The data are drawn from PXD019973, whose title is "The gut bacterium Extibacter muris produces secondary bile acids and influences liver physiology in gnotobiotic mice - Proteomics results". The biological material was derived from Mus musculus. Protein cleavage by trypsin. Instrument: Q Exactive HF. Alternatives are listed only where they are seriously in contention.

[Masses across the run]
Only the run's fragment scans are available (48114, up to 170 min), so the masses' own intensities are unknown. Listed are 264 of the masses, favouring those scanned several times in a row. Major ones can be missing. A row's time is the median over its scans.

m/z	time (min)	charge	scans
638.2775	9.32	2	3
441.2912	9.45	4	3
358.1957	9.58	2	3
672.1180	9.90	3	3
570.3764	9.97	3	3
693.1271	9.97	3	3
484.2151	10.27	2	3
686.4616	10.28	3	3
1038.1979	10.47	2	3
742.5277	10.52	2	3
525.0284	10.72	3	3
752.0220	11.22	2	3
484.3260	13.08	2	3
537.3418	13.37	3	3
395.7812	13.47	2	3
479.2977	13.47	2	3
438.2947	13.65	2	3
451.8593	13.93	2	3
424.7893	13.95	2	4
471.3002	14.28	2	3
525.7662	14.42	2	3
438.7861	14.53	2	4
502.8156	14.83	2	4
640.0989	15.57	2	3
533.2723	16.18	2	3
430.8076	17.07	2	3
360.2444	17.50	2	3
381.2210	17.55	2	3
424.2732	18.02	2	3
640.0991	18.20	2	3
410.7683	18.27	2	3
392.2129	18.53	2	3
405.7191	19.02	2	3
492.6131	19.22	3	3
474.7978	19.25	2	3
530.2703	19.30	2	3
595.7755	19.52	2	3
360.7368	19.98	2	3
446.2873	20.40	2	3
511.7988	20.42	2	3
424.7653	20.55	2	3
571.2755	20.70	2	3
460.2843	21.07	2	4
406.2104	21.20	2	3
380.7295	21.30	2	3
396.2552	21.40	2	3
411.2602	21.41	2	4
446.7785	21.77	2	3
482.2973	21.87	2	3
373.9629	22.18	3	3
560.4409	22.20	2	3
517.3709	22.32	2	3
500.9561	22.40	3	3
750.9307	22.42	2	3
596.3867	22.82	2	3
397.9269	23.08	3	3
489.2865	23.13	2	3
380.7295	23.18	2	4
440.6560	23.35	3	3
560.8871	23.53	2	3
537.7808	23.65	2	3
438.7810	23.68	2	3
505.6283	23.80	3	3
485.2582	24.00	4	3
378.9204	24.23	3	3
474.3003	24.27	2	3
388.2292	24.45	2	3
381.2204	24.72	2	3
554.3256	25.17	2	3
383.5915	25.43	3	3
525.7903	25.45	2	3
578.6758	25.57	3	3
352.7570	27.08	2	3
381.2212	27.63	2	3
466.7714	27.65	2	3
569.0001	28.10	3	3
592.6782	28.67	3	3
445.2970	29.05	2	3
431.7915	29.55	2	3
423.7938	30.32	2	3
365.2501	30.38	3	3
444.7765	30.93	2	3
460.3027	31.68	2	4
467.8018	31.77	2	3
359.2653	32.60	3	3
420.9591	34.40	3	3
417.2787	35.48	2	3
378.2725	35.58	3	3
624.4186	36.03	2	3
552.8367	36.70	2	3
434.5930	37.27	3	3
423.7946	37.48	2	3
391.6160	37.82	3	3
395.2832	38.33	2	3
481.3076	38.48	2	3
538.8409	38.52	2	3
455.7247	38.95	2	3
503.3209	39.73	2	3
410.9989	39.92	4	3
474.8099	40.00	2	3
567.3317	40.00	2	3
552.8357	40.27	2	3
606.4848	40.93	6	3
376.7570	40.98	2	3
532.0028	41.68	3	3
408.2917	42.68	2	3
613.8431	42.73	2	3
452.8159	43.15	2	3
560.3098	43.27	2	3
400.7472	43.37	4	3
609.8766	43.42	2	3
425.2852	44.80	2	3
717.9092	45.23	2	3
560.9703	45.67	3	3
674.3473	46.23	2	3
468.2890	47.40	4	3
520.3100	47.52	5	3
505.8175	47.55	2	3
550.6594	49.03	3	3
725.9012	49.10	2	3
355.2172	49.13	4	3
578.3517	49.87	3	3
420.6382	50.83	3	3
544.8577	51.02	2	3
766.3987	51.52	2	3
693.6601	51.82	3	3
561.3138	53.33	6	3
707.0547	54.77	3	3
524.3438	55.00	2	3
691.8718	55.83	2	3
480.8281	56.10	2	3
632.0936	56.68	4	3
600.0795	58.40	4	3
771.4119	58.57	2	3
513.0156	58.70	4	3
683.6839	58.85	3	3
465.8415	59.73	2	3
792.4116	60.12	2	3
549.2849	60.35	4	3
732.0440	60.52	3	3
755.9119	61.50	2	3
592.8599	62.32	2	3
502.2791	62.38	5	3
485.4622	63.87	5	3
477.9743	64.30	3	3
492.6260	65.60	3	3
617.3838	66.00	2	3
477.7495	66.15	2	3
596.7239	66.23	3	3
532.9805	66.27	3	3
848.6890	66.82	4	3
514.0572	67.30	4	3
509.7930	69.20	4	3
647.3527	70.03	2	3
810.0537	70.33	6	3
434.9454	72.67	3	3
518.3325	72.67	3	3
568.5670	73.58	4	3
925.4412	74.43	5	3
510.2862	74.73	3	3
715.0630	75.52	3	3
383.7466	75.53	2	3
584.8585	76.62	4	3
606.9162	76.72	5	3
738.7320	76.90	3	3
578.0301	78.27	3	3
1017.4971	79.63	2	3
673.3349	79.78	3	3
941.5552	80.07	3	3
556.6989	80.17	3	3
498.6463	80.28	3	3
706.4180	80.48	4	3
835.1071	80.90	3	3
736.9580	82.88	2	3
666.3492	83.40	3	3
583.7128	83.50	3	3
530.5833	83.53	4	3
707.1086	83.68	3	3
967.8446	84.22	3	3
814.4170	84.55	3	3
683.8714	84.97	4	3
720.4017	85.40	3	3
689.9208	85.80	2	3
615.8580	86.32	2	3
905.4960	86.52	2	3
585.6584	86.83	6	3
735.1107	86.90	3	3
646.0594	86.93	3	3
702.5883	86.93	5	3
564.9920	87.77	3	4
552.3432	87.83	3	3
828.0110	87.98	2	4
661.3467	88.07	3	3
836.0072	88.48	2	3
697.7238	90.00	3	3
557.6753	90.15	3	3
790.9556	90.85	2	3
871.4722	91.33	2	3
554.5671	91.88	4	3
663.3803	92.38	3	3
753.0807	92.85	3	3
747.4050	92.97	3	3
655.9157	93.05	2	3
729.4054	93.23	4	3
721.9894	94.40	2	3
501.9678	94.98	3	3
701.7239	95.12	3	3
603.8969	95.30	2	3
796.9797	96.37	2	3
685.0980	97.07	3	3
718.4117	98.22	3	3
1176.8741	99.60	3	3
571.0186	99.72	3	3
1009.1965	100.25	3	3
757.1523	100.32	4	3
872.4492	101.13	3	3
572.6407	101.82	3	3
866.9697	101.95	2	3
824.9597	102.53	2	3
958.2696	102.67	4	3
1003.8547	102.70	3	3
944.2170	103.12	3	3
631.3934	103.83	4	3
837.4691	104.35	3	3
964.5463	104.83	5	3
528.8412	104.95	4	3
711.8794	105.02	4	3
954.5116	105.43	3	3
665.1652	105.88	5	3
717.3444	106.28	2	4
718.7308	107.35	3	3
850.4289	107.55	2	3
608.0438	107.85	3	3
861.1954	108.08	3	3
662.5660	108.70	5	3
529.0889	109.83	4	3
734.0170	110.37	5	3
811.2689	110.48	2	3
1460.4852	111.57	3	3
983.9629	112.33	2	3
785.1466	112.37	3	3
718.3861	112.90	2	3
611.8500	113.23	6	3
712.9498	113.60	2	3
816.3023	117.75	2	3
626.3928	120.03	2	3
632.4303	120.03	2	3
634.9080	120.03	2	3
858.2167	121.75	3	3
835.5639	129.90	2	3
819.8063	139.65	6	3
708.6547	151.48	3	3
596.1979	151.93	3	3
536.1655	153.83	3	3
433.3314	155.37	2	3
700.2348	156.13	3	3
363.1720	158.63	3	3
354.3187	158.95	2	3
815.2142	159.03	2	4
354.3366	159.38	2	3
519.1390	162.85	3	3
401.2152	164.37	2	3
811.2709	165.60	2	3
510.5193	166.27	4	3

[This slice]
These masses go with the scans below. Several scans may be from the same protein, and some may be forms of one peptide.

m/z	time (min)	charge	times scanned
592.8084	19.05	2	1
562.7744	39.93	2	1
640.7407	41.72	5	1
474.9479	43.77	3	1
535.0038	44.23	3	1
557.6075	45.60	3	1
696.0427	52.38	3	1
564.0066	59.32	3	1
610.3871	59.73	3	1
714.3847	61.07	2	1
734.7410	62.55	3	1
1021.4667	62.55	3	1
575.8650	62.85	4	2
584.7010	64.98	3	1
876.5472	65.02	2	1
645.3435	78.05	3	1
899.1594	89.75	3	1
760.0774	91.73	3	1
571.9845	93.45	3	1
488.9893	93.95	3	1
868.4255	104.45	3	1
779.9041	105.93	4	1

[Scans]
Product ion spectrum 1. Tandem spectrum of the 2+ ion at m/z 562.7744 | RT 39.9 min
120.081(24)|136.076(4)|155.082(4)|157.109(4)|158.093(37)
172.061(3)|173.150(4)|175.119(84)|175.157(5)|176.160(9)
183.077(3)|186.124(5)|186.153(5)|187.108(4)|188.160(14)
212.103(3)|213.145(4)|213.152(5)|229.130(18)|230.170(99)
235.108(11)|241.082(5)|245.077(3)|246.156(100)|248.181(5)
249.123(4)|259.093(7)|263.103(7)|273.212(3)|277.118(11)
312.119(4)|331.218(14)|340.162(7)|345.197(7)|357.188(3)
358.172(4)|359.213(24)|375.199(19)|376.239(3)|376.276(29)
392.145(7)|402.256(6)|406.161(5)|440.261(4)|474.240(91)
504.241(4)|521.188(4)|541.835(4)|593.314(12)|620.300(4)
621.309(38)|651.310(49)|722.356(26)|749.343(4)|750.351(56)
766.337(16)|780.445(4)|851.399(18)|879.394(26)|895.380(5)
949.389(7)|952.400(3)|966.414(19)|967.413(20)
Likeliest peptide: [TMT6plex]-EDFEEAR (confidence 0.99)
Fragment assignments: y2 246.16 | cleaved tag 230.17 | b2 474.24 | y1 175.12 | b4 750.35 | y5 651.31 | b3 621.31 | y1-NH3 158.09 | b5 879.39 | a4 722.36 | F immonium 120.08 | b1 359.21 | y3 375.20 | y2-NH3 229.13 | a5 851.40 | y6 766.34 | a1 331.22 | a3 593.31 | internal FE 277.12 | internal DF-CO 235.11 | internal DFE 392.15 | internal DF 263.10 | internal EE 259.09 | internal FEE 406.16 | internal EE-H2O 241.08 | y3-NH3 358.17 | y1-H2O 157.11 | internal FE-CO 249.12 | y4 504.24 | internal DFEE 521.19 | y3-H2O 357.19

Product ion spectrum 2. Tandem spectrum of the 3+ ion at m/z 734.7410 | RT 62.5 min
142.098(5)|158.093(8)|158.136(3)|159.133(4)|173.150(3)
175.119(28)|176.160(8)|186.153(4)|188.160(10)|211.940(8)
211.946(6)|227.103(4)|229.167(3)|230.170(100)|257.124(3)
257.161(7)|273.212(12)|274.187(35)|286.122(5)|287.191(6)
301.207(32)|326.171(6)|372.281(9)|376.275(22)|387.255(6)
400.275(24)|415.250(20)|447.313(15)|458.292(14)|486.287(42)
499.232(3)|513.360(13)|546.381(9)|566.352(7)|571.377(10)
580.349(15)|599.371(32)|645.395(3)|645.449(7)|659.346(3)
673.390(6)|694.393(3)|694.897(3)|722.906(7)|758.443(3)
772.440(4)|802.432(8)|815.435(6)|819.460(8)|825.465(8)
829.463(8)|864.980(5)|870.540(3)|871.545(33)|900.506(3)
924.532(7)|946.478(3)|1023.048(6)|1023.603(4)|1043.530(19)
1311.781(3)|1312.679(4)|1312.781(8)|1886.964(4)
Likeliest peptide: [TMT6plex]-AVLC[Carbamidomethyl]EK[TMT6plex]PMGVNAAEVR (confidence 0.99)
Fragment assignments: cleaved tag 230.17 | y2 274.19 | b1 301.21 | y1 175.12 | b2 400.28 | y10 1043.53 | b6++ 580.35 | b3 513.36 | a1 273.21 | a2 372.28 | y1-NH3 158.09 | b5 802.43 | b11++ 829.46 | y2-NH3 257.16 | b9++ 722.91 | b4 673.39 | y8 815.44 | b12++ 864.98 | internal PMG 286.12 | b10++ 772.44 | y6 659.35 | b8++ isotope 694.90 | y9 946.48 | a4 645.40 | b13++ 900.51 | internal NAA 257.12 | b8++ 694.39 | internal PMGVN 499.23
Another precursor seems to contribute: [TMT6plex]-GQALPEVVAK[TMT6plex] [z=2] - y1 376.28 | b2 415.25 | y2 447.31 | b3 486.29 | y3 546.38 | b4 599.37 | y4 645.45 | b6 825.47 | y6 871.55 | b7 924.53 | b8 1023.60

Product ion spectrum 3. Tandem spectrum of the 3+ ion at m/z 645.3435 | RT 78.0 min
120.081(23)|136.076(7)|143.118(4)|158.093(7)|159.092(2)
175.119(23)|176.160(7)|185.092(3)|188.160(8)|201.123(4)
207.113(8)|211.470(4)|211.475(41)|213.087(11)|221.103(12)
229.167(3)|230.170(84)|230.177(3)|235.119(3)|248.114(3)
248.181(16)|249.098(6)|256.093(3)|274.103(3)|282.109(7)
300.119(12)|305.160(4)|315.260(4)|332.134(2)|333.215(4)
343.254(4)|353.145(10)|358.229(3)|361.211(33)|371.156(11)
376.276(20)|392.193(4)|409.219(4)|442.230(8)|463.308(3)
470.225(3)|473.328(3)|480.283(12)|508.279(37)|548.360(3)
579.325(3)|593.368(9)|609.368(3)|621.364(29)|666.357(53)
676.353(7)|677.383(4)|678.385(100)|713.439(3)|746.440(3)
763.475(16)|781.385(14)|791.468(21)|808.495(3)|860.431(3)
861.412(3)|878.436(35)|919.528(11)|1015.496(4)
Likeliest peptide: [TMT6plex]-MFLGIQHPDSAVSFR (confidence 0.98)
Fragment assignments: b4 678.39 | cleaved tag 230.17 | y6 666.36 | b2 508.28 | y8 878.44 | b1 361.21 | b3 621.36 | F immonium 120.08 | y1 175.12 | b5 791.47 | a5 763.48 | y7 781.39 | a2 480.28 | internal PDS 300.12 | internal PDSA 371.16 | internal PD 213.09 | b6 919.53 | a3 593.37 | y1-NH3 158.09 | internal PDS-H2O 282.11 | y2-NH3 305.16 | y3 409.22 | y9 1015.50 | y3-NH3 392.19 | a1 333.22 | internal PD-CO 185.09 | internal HP 235.12 | internal PDSAV 470.23 | y8-NH3 861.41 | internal DSA 274.10 | y5 579.33 | y8-H2O 860.43 | internal DSA-H2O 256.09

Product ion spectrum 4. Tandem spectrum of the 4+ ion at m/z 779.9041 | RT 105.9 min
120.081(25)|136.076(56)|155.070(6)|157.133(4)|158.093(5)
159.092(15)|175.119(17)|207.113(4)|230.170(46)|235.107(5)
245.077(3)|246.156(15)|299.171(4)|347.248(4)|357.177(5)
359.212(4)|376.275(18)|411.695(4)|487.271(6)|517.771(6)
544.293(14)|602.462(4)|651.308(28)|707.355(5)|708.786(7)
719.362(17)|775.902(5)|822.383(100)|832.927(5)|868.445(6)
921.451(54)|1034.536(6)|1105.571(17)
Against scan 1, the neutral mass is about 1992.05 Da heavier. Shared peaks include scan 1's b1, y1, y2 and y5.
Likeliest peptide: [TMT6plex]-EQGYDVIAYLANIGQK[TMT6plex]EDFEEAR (confidence 0.99)
Fragment assignments: b5 822.38 | Y immonium 136.08 | b6 921.45 | cleaved tag 230.17 | y5 651.31 | F immonium 120.08 | y10++ 719.36 | b8 1105.57 | y1 175.12 | y2 246.16 | b3 544.29 | y13++ 868.45 | b2 487.27 | b7 1034.54 | y1-NH3 158.09 | y12++ 832.93 | b4 707.36 | internal AY 235.11 | y11++ 775.90 | b1 359.21 | internal AY-CO 207.11 | internal LAN 299.17 | internal ED 245.08

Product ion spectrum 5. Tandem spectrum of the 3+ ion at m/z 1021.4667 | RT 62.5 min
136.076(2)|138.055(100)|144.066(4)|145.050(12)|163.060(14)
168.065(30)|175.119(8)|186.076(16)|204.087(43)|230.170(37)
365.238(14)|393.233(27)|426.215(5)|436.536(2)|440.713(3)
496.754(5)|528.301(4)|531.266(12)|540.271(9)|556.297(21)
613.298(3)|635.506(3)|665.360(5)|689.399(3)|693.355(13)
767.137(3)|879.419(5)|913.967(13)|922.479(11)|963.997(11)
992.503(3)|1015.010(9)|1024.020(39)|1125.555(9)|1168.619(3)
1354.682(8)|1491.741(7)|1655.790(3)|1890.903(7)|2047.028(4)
Likeliest peptide: [TMT6plex]-YYHGELSYLN[Glycan:HexNAc2Hex5]VTR isolated at M+2 (confidence 0.90)
Fragment assignments: ox HexNAc fragment 138.06 | ox HexNAc 204.09 | Y1++ 1024.02 | cleaved tag 230.17 | ox HexNAc-2H2O 168.07 | b1 393.23 | b2 556.30 | ox HexNAc-H2O 186.08 | a1 365.24 | b3 693.36 | b7-H2O++ 531.27 | Y0++ 922.48 | b7++ 540.27 | Y2++ 1125.56 | y1 175.12 | a3 665.36 | b5 879.42 | b6++ 496.75 | a2 528.30 | Y1 2047.03 | ox HexNAc fragment 144.07 | b6 992.50 | Y immonium 136.08

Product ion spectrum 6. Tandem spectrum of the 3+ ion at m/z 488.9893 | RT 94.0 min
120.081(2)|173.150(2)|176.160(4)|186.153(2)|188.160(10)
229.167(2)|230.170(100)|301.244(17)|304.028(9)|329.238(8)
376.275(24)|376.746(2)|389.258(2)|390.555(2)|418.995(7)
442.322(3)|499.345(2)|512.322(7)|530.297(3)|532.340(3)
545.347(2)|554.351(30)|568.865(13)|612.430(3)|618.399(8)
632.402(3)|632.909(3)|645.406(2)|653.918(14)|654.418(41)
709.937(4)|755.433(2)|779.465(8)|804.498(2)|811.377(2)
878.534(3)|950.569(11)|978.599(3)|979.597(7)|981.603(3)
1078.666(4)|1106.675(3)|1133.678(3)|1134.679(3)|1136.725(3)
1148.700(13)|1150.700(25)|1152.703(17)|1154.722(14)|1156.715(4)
Likeliest peptide: [TMT6plex]-VK[TMT6plex]FAGQK[TMT6plex] (confidence 0.95)
Fragment assignments: cleaved tag 230.17 | y1 376.28 | a1 301.24 | y6++ 568.87 | b1 329.24 | y5 779.47 | y6 1136.73 | b6++ 545.35 | F immonium 120.08

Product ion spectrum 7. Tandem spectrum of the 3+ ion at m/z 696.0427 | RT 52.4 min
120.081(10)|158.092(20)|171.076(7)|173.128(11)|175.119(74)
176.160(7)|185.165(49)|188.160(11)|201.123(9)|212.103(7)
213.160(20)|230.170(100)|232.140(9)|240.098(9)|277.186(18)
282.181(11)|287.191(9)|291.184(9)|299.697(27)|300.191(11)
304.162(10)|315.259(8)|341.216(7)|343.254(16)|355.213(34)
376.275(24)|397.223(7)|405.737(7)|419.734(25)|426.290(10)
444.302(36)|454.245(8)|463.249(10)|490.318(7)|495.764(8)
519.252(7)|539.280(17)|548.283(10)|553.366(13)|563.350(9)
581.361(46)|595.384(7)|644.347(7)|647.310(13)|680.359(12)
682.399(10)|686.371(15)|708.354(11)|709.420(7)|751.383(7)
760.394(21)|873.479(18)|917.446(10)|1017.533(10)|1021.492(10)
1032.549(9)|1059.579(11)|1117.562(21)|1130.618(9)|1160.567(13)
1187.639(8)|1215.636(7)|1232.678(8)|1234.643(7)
Likeliest peptide: [TMT6plex]-ITHQESTSVLLQQSER isolated at M+1 (confidence 0.99)
Fragment assignments: cleaved tag 230.17 | y1 175.12 | internal VL-CO 185.17 | b3 581.36 | b2 444.30 | b4++ 355.21 | b5++ 419.73 | y6 760.39 | internal VL 213.16 | y1-NH3 158.09 | y7 873.48 | b1 343.25 | a3 553.37 | y5 647.31 | internal SVL 300.19 | b3-H2O++ 282.18 | y9 1059.58 | b2-H2O 426.29 | y2 304.16 | b8-H2O++ 548.28 | b6++ 463.25 | b3-H2O 563.35 | b3++ 291.18 | a1 315.26 | b6-H2O++ 454.25 | b4 709.42 | y4 519.25

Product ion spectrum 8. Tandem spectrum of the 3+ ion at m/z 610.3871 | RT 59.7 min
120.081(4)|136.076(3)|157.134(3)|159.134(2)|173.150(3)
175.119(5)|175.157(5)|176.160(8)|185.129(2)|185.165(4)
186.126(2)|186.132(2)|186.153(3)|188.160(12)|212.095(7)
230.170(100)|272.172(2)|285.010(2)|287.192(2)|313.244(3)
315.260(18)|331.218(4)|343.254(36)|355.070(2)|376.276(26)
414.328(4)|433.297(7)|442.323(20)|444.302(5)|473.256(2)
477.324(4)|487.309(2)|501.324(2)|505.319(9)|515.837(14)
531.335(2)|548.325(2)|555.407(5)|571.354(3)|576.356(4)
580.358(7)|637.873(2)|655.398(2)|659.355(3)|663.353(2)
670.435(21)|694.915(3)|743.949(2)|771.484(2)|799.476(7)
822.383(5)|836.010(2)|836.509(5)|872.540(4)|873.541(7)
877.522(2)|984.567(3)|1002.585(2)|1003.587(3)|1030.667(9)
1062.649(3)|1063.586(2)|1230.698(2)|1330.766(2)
Likeliest peptide: [TMT6plex]-LVIDEPAK[TMT6plex]EK[TMT6plex] (confidence 0.90)
Fragment assignments: cleaved tag 230.17 | b1 343.25 | y1 376.28 | b4 670.44 | b2 442.32 | a1 315.26 | y5++ 515.84 | y2 505.32 | y5 1030.67 | b5 799.48 | y6++ 580.36 | b3 555.41 | a2 414.33 | y6-H2O++ 571.35 | y9++ 743.95 | a5 771.48 | y2-H2O 487.31 | y7++ 637.87 | internal EPAK[TMT6plex] 655.40

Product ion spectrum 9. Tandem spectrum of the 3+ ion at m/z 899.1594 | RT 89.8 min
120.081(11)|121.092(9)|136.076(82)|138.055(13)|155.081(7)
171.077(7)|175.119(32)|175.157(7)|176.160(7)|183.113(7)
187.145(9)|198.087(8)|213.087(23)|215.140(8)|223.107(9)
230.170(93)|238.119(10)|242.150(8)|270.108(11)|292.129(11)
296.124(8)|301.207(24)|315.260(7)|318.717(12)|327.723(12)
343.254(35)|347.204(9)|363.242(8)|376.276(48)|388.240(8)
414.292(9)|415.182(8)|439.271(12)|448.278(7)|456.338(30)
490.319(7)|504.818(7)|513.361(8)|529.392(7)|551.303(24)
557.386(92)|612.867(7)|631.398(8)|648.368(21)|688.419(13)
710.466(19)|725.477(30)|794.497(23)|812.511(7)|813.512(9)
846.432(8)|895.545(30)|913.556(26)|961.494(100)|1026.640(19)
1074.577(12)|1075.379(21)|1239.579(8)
Likeliest peptide: [TMT6plex]-ILTPASTLQSSYQIPSETSITAR isolated at M+2 (confidence 0.98)
Fragment assignments: y9 961.49 | cleaved tag 230.17 | b3 557.39 | Y immonium 136.08 | b1 343.25 | y1 175.12 | b7-H2O 895.55 | b2 456.34 | b5 725.48 | b7 913.56 | b6-H2O 794.50 | y6 648.37 | b8 1026.64 | y10 1074.58 | internal YQ 292.13 | y3 347.20 | internal LT-CO 187.15 | b6 isotope 813.51 | internal PSET 415.18 | y8-H2O 846.43 | internal LQ 242.15 | internal LT 215.14 | b6 812.51 | a1 315.26 | a3 529.39

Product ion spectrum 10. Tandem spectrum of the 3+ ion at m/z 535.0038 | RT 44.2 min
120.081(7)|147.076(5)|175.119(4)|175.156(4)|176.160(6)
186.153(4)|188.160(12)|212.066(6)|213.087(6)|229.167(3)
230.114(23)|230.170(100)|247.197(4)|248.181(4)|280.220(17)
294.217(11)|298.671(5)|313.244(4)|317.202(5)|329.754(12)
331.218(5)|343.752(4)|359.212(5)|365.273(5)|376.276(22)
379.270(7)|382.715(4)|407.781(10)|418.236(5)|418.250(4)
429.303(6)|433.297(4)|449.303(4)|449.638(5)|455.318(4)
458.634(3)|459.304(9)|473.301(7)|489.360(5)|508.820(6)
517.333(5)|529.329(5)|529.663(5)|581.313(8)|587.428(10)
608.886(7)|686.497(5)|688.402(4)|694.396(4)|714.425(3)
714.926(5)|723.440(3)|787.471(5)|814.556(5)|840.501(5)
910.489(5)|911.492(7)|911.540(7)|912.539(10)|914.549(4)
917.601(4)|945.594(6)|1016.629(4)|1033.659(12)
Likeliest peptide: [TMT6plex]-K[TMT6plex]VQMLWALR (confidence 0.90)
Fragment assignments: cleaved tag 230.17 | b1++ 294.22 | b1 587.43 | b3++ 407.78 | b4++ 473.30 | b4 945.59 | p-NH3+++ isotope 529.66 | b3 814.56 | p-NH3+++ 529.33 | b2 686.50 | b2++ 343.75 | a4 917.60 | y1 175.12

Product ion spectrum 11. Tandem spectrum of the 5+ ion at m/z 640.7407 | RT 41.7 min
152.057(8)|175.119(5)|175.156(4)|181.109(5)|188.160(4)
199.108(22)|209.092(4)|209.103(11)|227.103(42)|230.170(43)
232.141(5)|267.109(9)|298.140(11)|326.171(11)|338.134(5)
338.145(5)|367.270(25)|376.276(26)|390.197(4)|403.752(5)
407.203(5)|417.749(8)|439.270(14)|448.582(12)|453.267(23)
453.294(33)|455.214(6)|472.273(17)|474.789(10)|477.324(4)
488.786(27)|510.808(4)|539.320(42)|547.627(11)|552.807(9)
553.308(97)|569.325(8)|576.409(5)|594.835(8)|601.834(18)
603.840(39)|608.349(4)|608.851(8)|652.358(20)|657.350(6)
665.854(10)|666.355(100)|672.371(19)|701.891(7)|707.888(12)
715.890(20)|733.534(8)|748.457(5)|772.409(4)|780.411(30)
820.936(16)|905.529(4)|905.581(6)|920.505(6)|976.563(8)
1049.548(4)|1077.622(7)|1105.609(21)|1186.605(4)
Likeliest peptide: [TMT6plex]-K[TMT6plex]SC[Carbamidomethyl]AAEPEVEPEAHEGDGDK[TMT6plex]K[TMT6plex] (confidence 0.99)
Fragment assignments: b8++ 666.36 | b6++ 553.31 | cleaved tag 230.17 | y6++ 539.32 | internal EP 227.10 | y7++ 603.84 | y4++ 453.29 | b10++ 780.41 | b5++ 488.79 | y1 376.28 | y2++ 367.27 | b4++ 453.27 | internal EP-CO 199.11 | b6 1105.61 | b9++ 715.89 | y8++ 672.37 | b7++ 601.83 | y11++ 820.94 | y8+++ 448.58 | y9++ 707.89 | internal AEP 298.14 | internal PEV 326.17 | y11+++ 547.63 | internal AH 209.10 | internal HE 267.11 | b3++ 417.75 | y2 733.53 | y7-H2O++ 594.84 | b5 976.56 | y6 1077.62 | b8-H2O++ 657.35 | y4 905.58 | internal EPEV 455.21 | internal AH-CO 181.11 | internal EAH 338.15 | y5++ 510.81 | b4 905.53 | internal EP-H2O 209.09 | y10++ 772.41

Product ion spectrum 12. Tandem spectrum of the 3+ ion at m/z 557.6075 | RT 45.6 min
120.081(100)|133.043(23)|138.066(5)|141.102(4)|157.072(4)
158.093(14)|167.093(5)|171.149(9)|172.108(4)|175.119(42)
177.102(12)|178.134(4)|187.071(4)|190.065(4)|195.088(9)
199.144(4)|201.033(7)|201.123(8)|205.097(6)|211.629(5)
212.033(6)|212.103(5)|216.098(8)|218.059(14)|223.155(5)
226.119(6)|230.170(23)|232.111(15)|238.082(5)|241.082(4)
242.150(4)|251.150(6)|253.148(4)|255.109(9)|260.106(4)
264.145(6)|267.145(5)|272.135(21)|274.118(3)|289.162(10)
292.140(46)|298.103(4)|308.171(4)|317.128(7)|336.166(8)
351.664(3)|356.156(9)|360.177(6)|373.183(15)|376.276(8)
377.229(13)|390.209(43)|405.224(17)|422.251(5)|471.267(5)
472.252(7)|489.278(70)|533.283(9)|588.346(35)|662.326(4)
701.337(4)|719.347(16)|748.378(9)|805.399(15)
Likeliest peptide: no confident match

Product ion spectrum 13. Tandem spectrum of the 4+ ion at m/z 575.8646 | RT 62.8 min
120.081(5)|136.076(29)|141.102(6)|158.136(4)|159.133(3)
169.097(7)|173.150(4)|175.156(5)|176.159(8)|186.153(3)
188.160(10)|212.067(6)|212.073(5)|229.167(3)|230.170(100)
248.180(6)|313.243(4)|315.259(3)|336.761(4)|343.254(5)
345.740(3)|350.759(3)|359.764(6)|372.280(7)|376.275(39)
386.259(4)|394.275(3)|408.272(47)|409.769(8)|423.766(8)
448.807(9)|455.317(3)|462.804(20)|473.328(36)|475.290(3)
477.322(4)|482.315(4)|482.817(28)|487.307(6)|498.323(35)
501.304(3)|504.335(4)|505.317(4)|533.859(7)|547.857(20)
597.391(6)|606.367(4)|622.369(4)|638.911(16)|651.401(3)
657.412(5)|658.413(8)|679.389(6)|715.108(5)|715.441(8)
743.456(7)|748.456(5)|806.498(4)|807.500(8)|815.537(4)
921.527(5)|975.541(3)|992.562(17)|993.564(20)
Likeliest peptide: [TMT6plex]-LK[TMT6plex]N[Deamidated]GELENIK[TMT6plex]PK[TMT6plex] (confidence 0.99)
Fragment assignments: cleaved tag 230.17 | b3++ 408.27 | y1 376.28 | y2 473.33 | y9++ 743.46 | b8++ 679.39 | b1 343.25 | b7++ 622.37 | b3 815.54 | a1 315.26 | b5++ 501.30 | b2++ 350.76 | y2-H2O 455.32

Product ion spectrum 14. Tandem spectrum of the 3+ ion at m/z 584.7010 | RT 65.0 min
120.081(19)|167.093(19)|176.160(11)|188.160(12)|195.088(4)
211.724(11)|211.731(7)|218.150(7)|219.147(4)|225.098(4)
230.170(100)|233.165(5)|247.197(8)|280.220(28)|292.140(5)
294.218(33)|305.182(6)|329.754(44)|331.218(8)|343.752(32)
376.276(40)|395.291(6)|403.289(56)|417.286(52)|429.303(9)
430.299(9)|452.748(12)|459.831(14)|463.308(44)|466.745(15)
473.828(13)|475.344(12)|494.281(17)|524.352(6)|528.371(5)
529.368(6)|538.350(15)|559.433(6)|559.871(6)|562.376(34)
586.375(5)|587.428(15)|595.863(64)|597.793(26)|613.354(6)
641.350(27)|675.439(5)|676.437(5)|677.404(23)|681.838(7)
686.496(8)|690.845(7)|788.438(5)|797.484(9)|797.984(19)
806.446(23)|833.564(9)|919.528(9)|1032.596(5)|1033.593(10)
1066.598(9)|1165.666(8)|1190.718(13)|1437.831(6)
Likeliest peptide: [TMT6plex]-K[TMT6plex]VFIEDVSK[TMT6plex] (confidence 0.99)
Fragment assignments: cleaved tag 230.17 | b6++ 595.86 | b3++ 417.29 | y2 463.31 | y1 376.28 | y3 562.38 | b1++ 294.22 | b2++ 343.75 | y5 806.45 | y4 677.40 | F immonium 120.08 | b5++ 538.35 | b1 587.43 | b4++ 473.83 | b6 1190.72 | b3 833.56 | y6 919.53 | y7 1066.60 | b2 686.50 | y8 1165.67 | a1 559.43 | y5-H2O 788.44

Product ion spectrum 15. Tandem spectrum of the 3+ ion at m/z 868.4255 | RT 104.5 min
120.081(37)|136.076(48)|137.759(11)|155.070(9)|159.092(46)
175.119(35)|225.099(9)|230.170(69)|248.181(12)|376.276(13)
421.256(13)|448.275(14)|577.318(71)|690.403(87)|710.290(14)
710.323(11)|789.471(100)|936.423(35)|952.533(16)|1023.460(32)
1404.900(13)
Likeliest peptide: [TMT6plex]-FAELVYTGFWHSPEC[Carbamidomethyl]EFVR (confidence 0.99)
Fragment assignments: b5 789.47 | b4 690.40 | b3 577.32 | cleaved tag 230.17 | Y immonium 136.08 | W immonium 159.09 | F immonium 120.08 | y1 175.12 | y7 936.42 | y8 1023.46 | b6 952.53 | b2 448.28 | y3 421.26 | y5 710.32 | internal HS 225.10

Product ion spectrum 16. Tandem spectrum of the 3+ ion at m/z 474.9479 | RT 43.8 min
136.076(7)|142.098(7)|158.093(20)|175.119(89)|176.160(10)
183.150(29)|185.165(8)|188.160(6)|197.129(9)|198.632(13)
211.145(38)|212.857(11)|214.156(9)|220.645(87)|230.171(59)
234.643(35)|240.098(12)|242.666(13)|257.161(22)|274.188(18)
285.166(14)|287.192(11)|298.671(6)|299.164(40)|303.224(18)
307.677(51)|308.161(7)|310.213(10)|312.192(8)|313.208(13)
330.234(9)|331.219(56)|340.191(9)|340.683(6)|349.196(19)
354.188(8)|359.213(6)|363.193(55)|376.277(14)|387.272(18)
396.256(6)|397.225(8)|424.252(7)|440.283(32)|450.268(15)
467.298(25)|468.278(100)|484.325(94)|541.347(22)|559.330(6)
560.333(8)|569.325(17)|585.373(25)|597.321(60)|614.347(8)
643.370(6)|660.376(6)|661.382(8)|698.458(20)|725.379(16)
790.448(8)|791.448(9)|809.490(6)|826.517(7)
Likeliest peptide: [TMT6plex]-THEQLTPLVR (confidence 0.99)
Fragment assignments: b2 468.28 | y4 484.33 | y1 175.12 | b3 597.32 | cleaved tag 230.17 | b1 331.22 | b4++ 363.19 | b3++ 299.16 | internal PL 211.15 | b2++ 234.64 | a2 440.28 | internal PL-CO 183.15 | y5 585.37 | y4-NH3 467.30 | y2-NH3 257.16 | y1-NH3 158.09 | y6 698.46 | a1 303.22 | y3 387.27 | y2 274.19 | a3 569.33 | b4 725.38 | b2-H2O 450.27 | y4++ 242.67 | internal PLV 310.21 | b4-H2O++ 354.19 | internal LTP 312.19 | y7 826.52 | y7-NH3 809.49

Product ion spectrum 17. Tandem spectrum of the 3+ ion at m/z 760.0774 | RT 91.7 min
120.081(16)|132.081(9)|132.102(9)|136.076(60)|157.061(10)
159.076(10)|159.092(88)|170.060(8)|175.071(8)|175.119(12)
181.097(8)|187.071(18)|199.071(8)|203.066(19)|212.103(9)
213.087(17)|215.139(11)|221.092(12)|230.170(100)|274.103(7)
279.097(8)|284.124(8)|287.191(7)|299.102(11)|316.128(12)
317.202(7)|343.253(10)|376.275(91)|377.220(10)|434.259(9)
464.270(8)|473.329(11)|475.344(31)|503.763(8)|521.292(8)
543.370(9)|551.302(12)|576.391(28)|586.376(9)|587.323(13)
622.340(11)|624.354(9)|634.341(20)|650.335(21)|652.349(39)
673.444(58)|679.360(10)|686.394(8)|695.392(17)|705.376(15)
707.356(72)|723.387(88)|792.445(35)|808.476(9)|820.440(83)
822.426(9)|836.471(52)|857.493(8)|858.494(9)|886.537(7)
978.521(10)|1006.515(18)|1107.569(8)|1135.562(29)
Likeliest peptide: [TMT6plex]-GFSEGLWEIENNPTVK[TMT6plex] (confidence 0.99)
Fragment assignments: cleaved tag 230.17 | y1 376.28 | W immonium 159.09 | b6 820.44 | b5 707.36 | y4 673.44 | a6 792.45 | y2 475.34 | b8 1135.56 | y3 576.39 | b4 650.34 | b7 1006.52 | internal EG 187.07 | F immonium 120.08 | internal WE 316.13 | a4 622.34 | a5 679.36 | a7 978.52 | internal EG-CO 159.08 | b2 434.26 | internal NP 212.10 | b3 521.29 | a8 1107.57 | internal SEG 274.10 | b1 287.19

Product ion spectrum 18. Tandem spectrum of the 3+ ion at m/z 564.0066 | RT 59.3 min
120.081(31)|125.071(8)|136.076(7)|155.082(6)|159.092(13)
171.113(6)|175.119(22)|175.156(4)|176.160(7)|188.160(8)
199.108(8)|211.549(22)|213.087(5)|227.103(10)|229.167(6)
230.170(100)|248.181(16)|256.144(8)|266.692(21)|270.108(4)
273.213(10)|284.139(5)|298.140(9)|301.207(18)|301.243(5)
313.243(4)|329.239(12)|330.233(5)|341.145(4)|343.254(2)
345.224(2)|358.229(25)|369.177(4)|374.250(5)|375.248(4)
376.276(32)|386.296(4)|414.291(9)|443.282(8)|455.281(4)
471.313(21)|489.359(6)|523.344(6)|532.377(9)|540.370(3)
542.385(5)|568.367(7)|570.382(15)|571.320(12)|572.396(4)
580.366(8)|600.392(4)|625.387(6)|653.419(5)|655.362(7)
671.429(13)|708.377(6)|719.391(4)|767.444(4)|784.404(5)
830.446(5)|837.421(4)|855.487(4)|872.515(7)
Likeliest peptide: [TMT6plex]-AIGVTFPQDK[TMT6plex]R (confidence 0.99)
Fragment assignments: cleaved tag 230.17 | F immonium 120.08 | y1 175.12 | b3 471.31 | y2++ 266.69 | b1 301.21 | b4 570.38 | b5 671.43 | a1 273.21 | y2 532.38 | b2 414.29 | y5 872.52 | a4 542.39 | b5-H2O 653.42 | internal PQD 341.15 | y5-NH3 855.49 | a2 386.30

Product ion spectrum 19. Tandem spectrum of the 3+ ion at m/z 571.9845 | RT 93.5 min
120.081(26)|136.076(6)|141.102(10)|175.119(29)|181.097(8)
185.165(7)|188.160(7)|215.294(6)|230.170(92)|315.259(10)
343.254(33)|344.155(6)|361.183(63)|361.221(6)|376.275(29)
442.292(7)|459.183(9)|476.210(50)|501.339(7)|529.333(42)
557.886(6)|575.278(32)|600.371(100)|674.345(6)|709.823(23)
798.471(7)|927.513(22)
Likeliest peptide: [TMT6plex]-LWAPTELVVN[Deamidated]GER (confidence 0.99)
Fragment assignments: b3 600.37 | cleaved tag 230.17 | y3 361.18 | y4 476.21 | b2 529.33 | b1 343.25 | y5 575.28 | y1 175.12 | b6 927.51 | a1 315.26 | y4-NH3 459.18 | y3++ 181.10 | a2 501.34 | b5 798.47 | y6 674.35 | y3-NH3 344.16

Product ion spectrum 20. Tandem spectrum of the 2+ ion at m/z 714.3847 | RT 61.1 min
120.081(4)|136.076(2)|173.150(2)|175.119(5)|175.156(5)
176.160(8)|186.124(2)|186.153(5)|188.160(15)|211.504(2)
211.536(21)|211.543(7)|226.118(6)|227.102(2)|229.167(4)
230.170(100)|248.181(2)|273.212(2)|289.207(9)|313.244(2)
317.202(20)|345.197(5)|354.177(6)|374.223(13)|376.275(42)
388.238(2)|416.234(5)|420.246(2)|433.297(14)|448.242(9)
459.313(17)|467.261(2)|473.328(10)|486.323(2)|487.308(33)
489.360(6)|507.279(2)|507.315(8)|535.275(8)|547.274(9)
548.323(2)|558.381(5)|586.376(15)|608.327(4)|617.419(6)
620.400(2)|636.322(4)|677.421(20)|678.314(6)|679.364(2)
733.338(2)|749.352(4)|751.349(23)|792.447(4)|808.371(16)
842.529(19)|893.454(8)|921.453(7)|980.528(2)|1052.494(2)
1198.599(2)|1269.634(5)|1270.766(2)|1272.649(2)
Likeliest peptide: [TMT6plex]-SMSTDGLMK[TMT6plex] (confidence 0.99)
Fragment assignments: cleaved tag 230.17 | y1 376.28 | b5 751.35 | y4 677.42 | b1 317.20 | b6 808.37 | b2 448.24 | a1 289.21 | y2 507.32 | b3 535.28 | a7 893.45 | b7 921.45 | y5 792.45 | b4 636.32 | a4 608.33 | a3 507.28 | b8 1052.49 | y3 620.40 | y7 980.53 | a2 420.25 | b5-H2O 733.34
Another precursor seems to contribute: [TMT6plex]-SGLVPQQIK[TMT6plex] [z=2] - b2 374.22 | b3 487.31 | y2 489.36 | b4 586.38 | y3 617.42 | y5 842.53

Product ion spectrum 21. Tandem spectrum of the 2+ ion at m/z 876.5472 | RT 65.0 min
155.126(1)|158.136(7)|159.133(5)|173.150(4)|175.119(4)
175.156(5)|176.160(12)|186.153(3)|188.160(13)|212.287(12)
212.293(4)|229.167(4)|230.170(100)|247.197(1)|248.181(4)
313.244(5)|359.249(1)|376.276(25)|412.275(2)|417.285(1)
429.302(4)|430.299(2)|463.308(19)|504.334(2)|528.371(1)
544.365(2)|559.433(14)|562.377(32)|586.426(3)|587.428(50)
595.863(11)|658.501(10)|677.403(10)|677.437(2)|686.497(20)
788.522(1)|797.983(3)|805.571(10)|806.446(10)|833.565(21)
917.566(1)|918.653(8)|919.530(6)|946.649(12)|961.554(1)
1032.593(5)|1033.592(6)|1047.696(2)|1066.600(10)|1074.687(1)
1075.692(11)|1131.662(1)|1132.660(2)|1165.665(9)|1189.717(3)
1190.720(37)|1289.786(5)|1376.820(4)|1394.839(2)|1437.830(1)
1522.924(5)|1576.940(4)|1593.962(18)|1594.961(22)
Same neutral mass as scan 14, at another charge and at about the same time. Shared peaks include that scan's y1, y2, y3, y4, y5, y6, y7 and y8.
Likeliest peptide: [TMT6plex]-K[TMT6plex]VFIEDVSK[TMT6plex] (confidence 0.99)
Fragment assignments: cleaved tag 230.17 | b1 587.43 | b6 1190.72 | y3 562.38 | y1 376.28 | b3 833.57 | b2 686.50 | y2 463.31 | a1 559.43 | b4 946.65 | b6++ 595.86 | b5 1075.69 | a2 658.50 | y4 677.40 | y5 806.45 | y7 1066.60 | a3 805.57 | y8 1165.67 | a4 918.65 | y6 919.53 | b7 1289.79 | b8 1376.82 | a5 1047.70 | y3-H2O 544.37 | y1-NH3 359.25

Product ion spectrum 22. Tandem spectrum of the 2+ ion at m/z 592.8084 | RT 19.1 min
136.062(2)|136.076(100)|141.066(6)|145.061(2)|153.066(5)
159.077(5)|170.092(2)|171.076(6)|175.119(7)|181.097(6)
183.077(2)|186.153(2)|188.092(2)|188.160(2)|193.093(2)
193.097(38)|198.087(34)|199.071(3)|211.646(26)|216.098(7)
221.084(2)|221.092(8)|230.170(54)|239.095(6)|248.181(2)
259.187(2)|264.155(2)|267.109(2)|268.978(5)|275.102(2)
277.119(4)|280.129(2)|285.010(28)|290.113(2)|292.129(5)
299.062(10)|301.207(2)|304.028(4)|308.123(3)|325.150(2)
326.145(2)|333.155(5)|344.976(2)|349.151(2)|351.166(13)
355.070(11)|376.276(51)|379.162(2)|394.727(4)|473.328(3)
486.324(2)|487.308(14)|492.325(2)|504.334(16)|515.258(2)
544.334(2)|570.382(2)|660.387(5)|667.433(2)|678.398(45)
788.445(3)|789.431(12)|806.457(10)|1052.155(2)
Likeliest peptide: ASGYQSSQK[TMT6plex] (confidence 0.99)
Fragment assignments: Y immonium 136.08 | cleaved tag 230.17 | y1 376.28 | y4 678.40 | internal GY-CO 193.10 | b3-H2O 198.09 | y2 504.33 | y2-NH3 487.31 | a4 351.17 | y5-NH3 789.43 | y5 806.46 | internal GY 221.09 | b3 216.10 | b2-H2O 141.07 | internal YQ 292.13 | y4-H2O 660.39 | b2 159.08 | y5-H2O++ 394.73 | internal SGY 308.12 | y5-H2O 788.45 | internal SG 145.06 | internal GYQ 349.15 | y2-H2O 486.32 | b4 379.16 | internal SGY-H2O 290.11

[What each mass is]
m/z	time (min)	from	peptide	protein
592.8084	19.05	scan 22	ASGYQSSQK[TMT6plex]	Hdgf
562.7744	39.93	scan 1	[TMT6plex]-EDFEEAR	Ass1
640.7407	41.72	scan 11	[TMT6plex]-K[TMT6plex]SC[Carbamidomethyl]AAEPEVEPEAHEGDGDK[TMT6plex]K[TMT6plex]	Hdgf
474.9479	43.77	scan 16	[TMT6plex]-THEQLTPLVR	Apoa2
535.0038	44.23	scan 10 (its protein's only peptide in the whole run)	[TMT6plex]-K[TMT6plex]VQMLWALR	D2hgdh (rests on one peptide)
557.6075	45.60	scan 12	no label	-
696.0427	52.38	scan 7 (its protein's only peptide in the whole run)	[TMT6plex]-ITHQESTSVLLQQSER isolated at M+1	Dsg2 (rests on one peptide)
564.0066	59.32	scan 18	[TMT6plex]-AIGVTFPQDK[TMT6plex]R	Dhdh
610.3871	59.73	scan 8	[TMT6plex]-LVIDEPAK[TMT6plex]EK[TMT6plex]	Hdgf
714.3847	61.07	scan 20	[TMT6plex]-SMSTDGLMK[TMT6plex]	Cs
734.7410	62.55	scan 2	[TMT6plex]-AVLC[Carbamidomethyl]EK[TMT6plex]PMGVNAAEVR	Dhdh
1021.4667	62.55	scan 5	[TMT6plex]-YYHGELSYLN[Glycan:HexNAc2Hex5]VTR isolated at M+2	Ctsd
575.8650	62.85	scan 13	[TMT6plex]-LK[TMT6plex]N[Deamidated]GELENIK[TMT6plex]PK[TMT6plex]	Pafah1b2
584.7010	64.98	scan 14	[TMT6plex]-K[TMT6plex]VFIEDVSK[TMT6plex]	Ass1
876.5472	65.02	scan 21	[TMT6plex]-K[TMT6plex]VFIEDVSK[TMT6plex]	Ass1
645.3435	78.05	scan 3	[TMT6plex]-MFLGIQHPDSAVSFR	Cyp7b1
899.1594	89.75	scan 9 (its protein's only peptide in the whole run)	[TMT6plex]-ILTPASTLQSSYQIPSETSITAR isolated at M+2	Dsg2 (rests on one peptide)
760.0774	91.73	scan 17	[TMT6plex]-GFSEGLWEIENNPTVK[TMT6plex]	Hdgf
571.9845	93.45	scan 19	[TMT6plex]-LWAPTELVVN[Deamidated]GER	Dhdh
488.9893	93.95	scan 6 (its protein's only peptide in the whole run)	[TMT6plex]-VK[TMT6plex]FAGQK[TMT6plex]	Mettl18 (rests on one peptide)
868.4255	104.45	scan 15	[TMT6plex]-FAELVYTGFWHSPEC[Carbamidomethyl]EFVR	Ass1
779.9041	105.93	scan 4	[TMT6plex]-EQGYDVIAYLANIGQK[TMT6plex]EDFEEAR	Ass1

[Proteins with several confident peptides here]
- Scans 1, 4, 14, 15 and 21: 4 peptides of Argininosuccinate synthase (Ass1, P16460). These scans cover residues 26-48, 58-66 and 317-335 of its 412 residues.
- Scans 2, 18 and 19: 3 peptides of Trans-1,2-dihydrobenzene-1,2-diol dehydrogenase (Dhdh, Q9DBB8). These scans cover residues 92-107, 252-264 and 323-333 of its 333 residues.
- Scans 7 and 9: 2 peptides of Desmoglein-2 (Dsg2, O55111). These scans cover residues 551-566 and 1054-1076 of its 1122 residues.
- Scans 8, 11, 17 and 22: 4 peptides of Hepatoma-derived growth factor (Hdgf, P51859). These scans cover residues 81-126 and 139-148 of its 237 residues.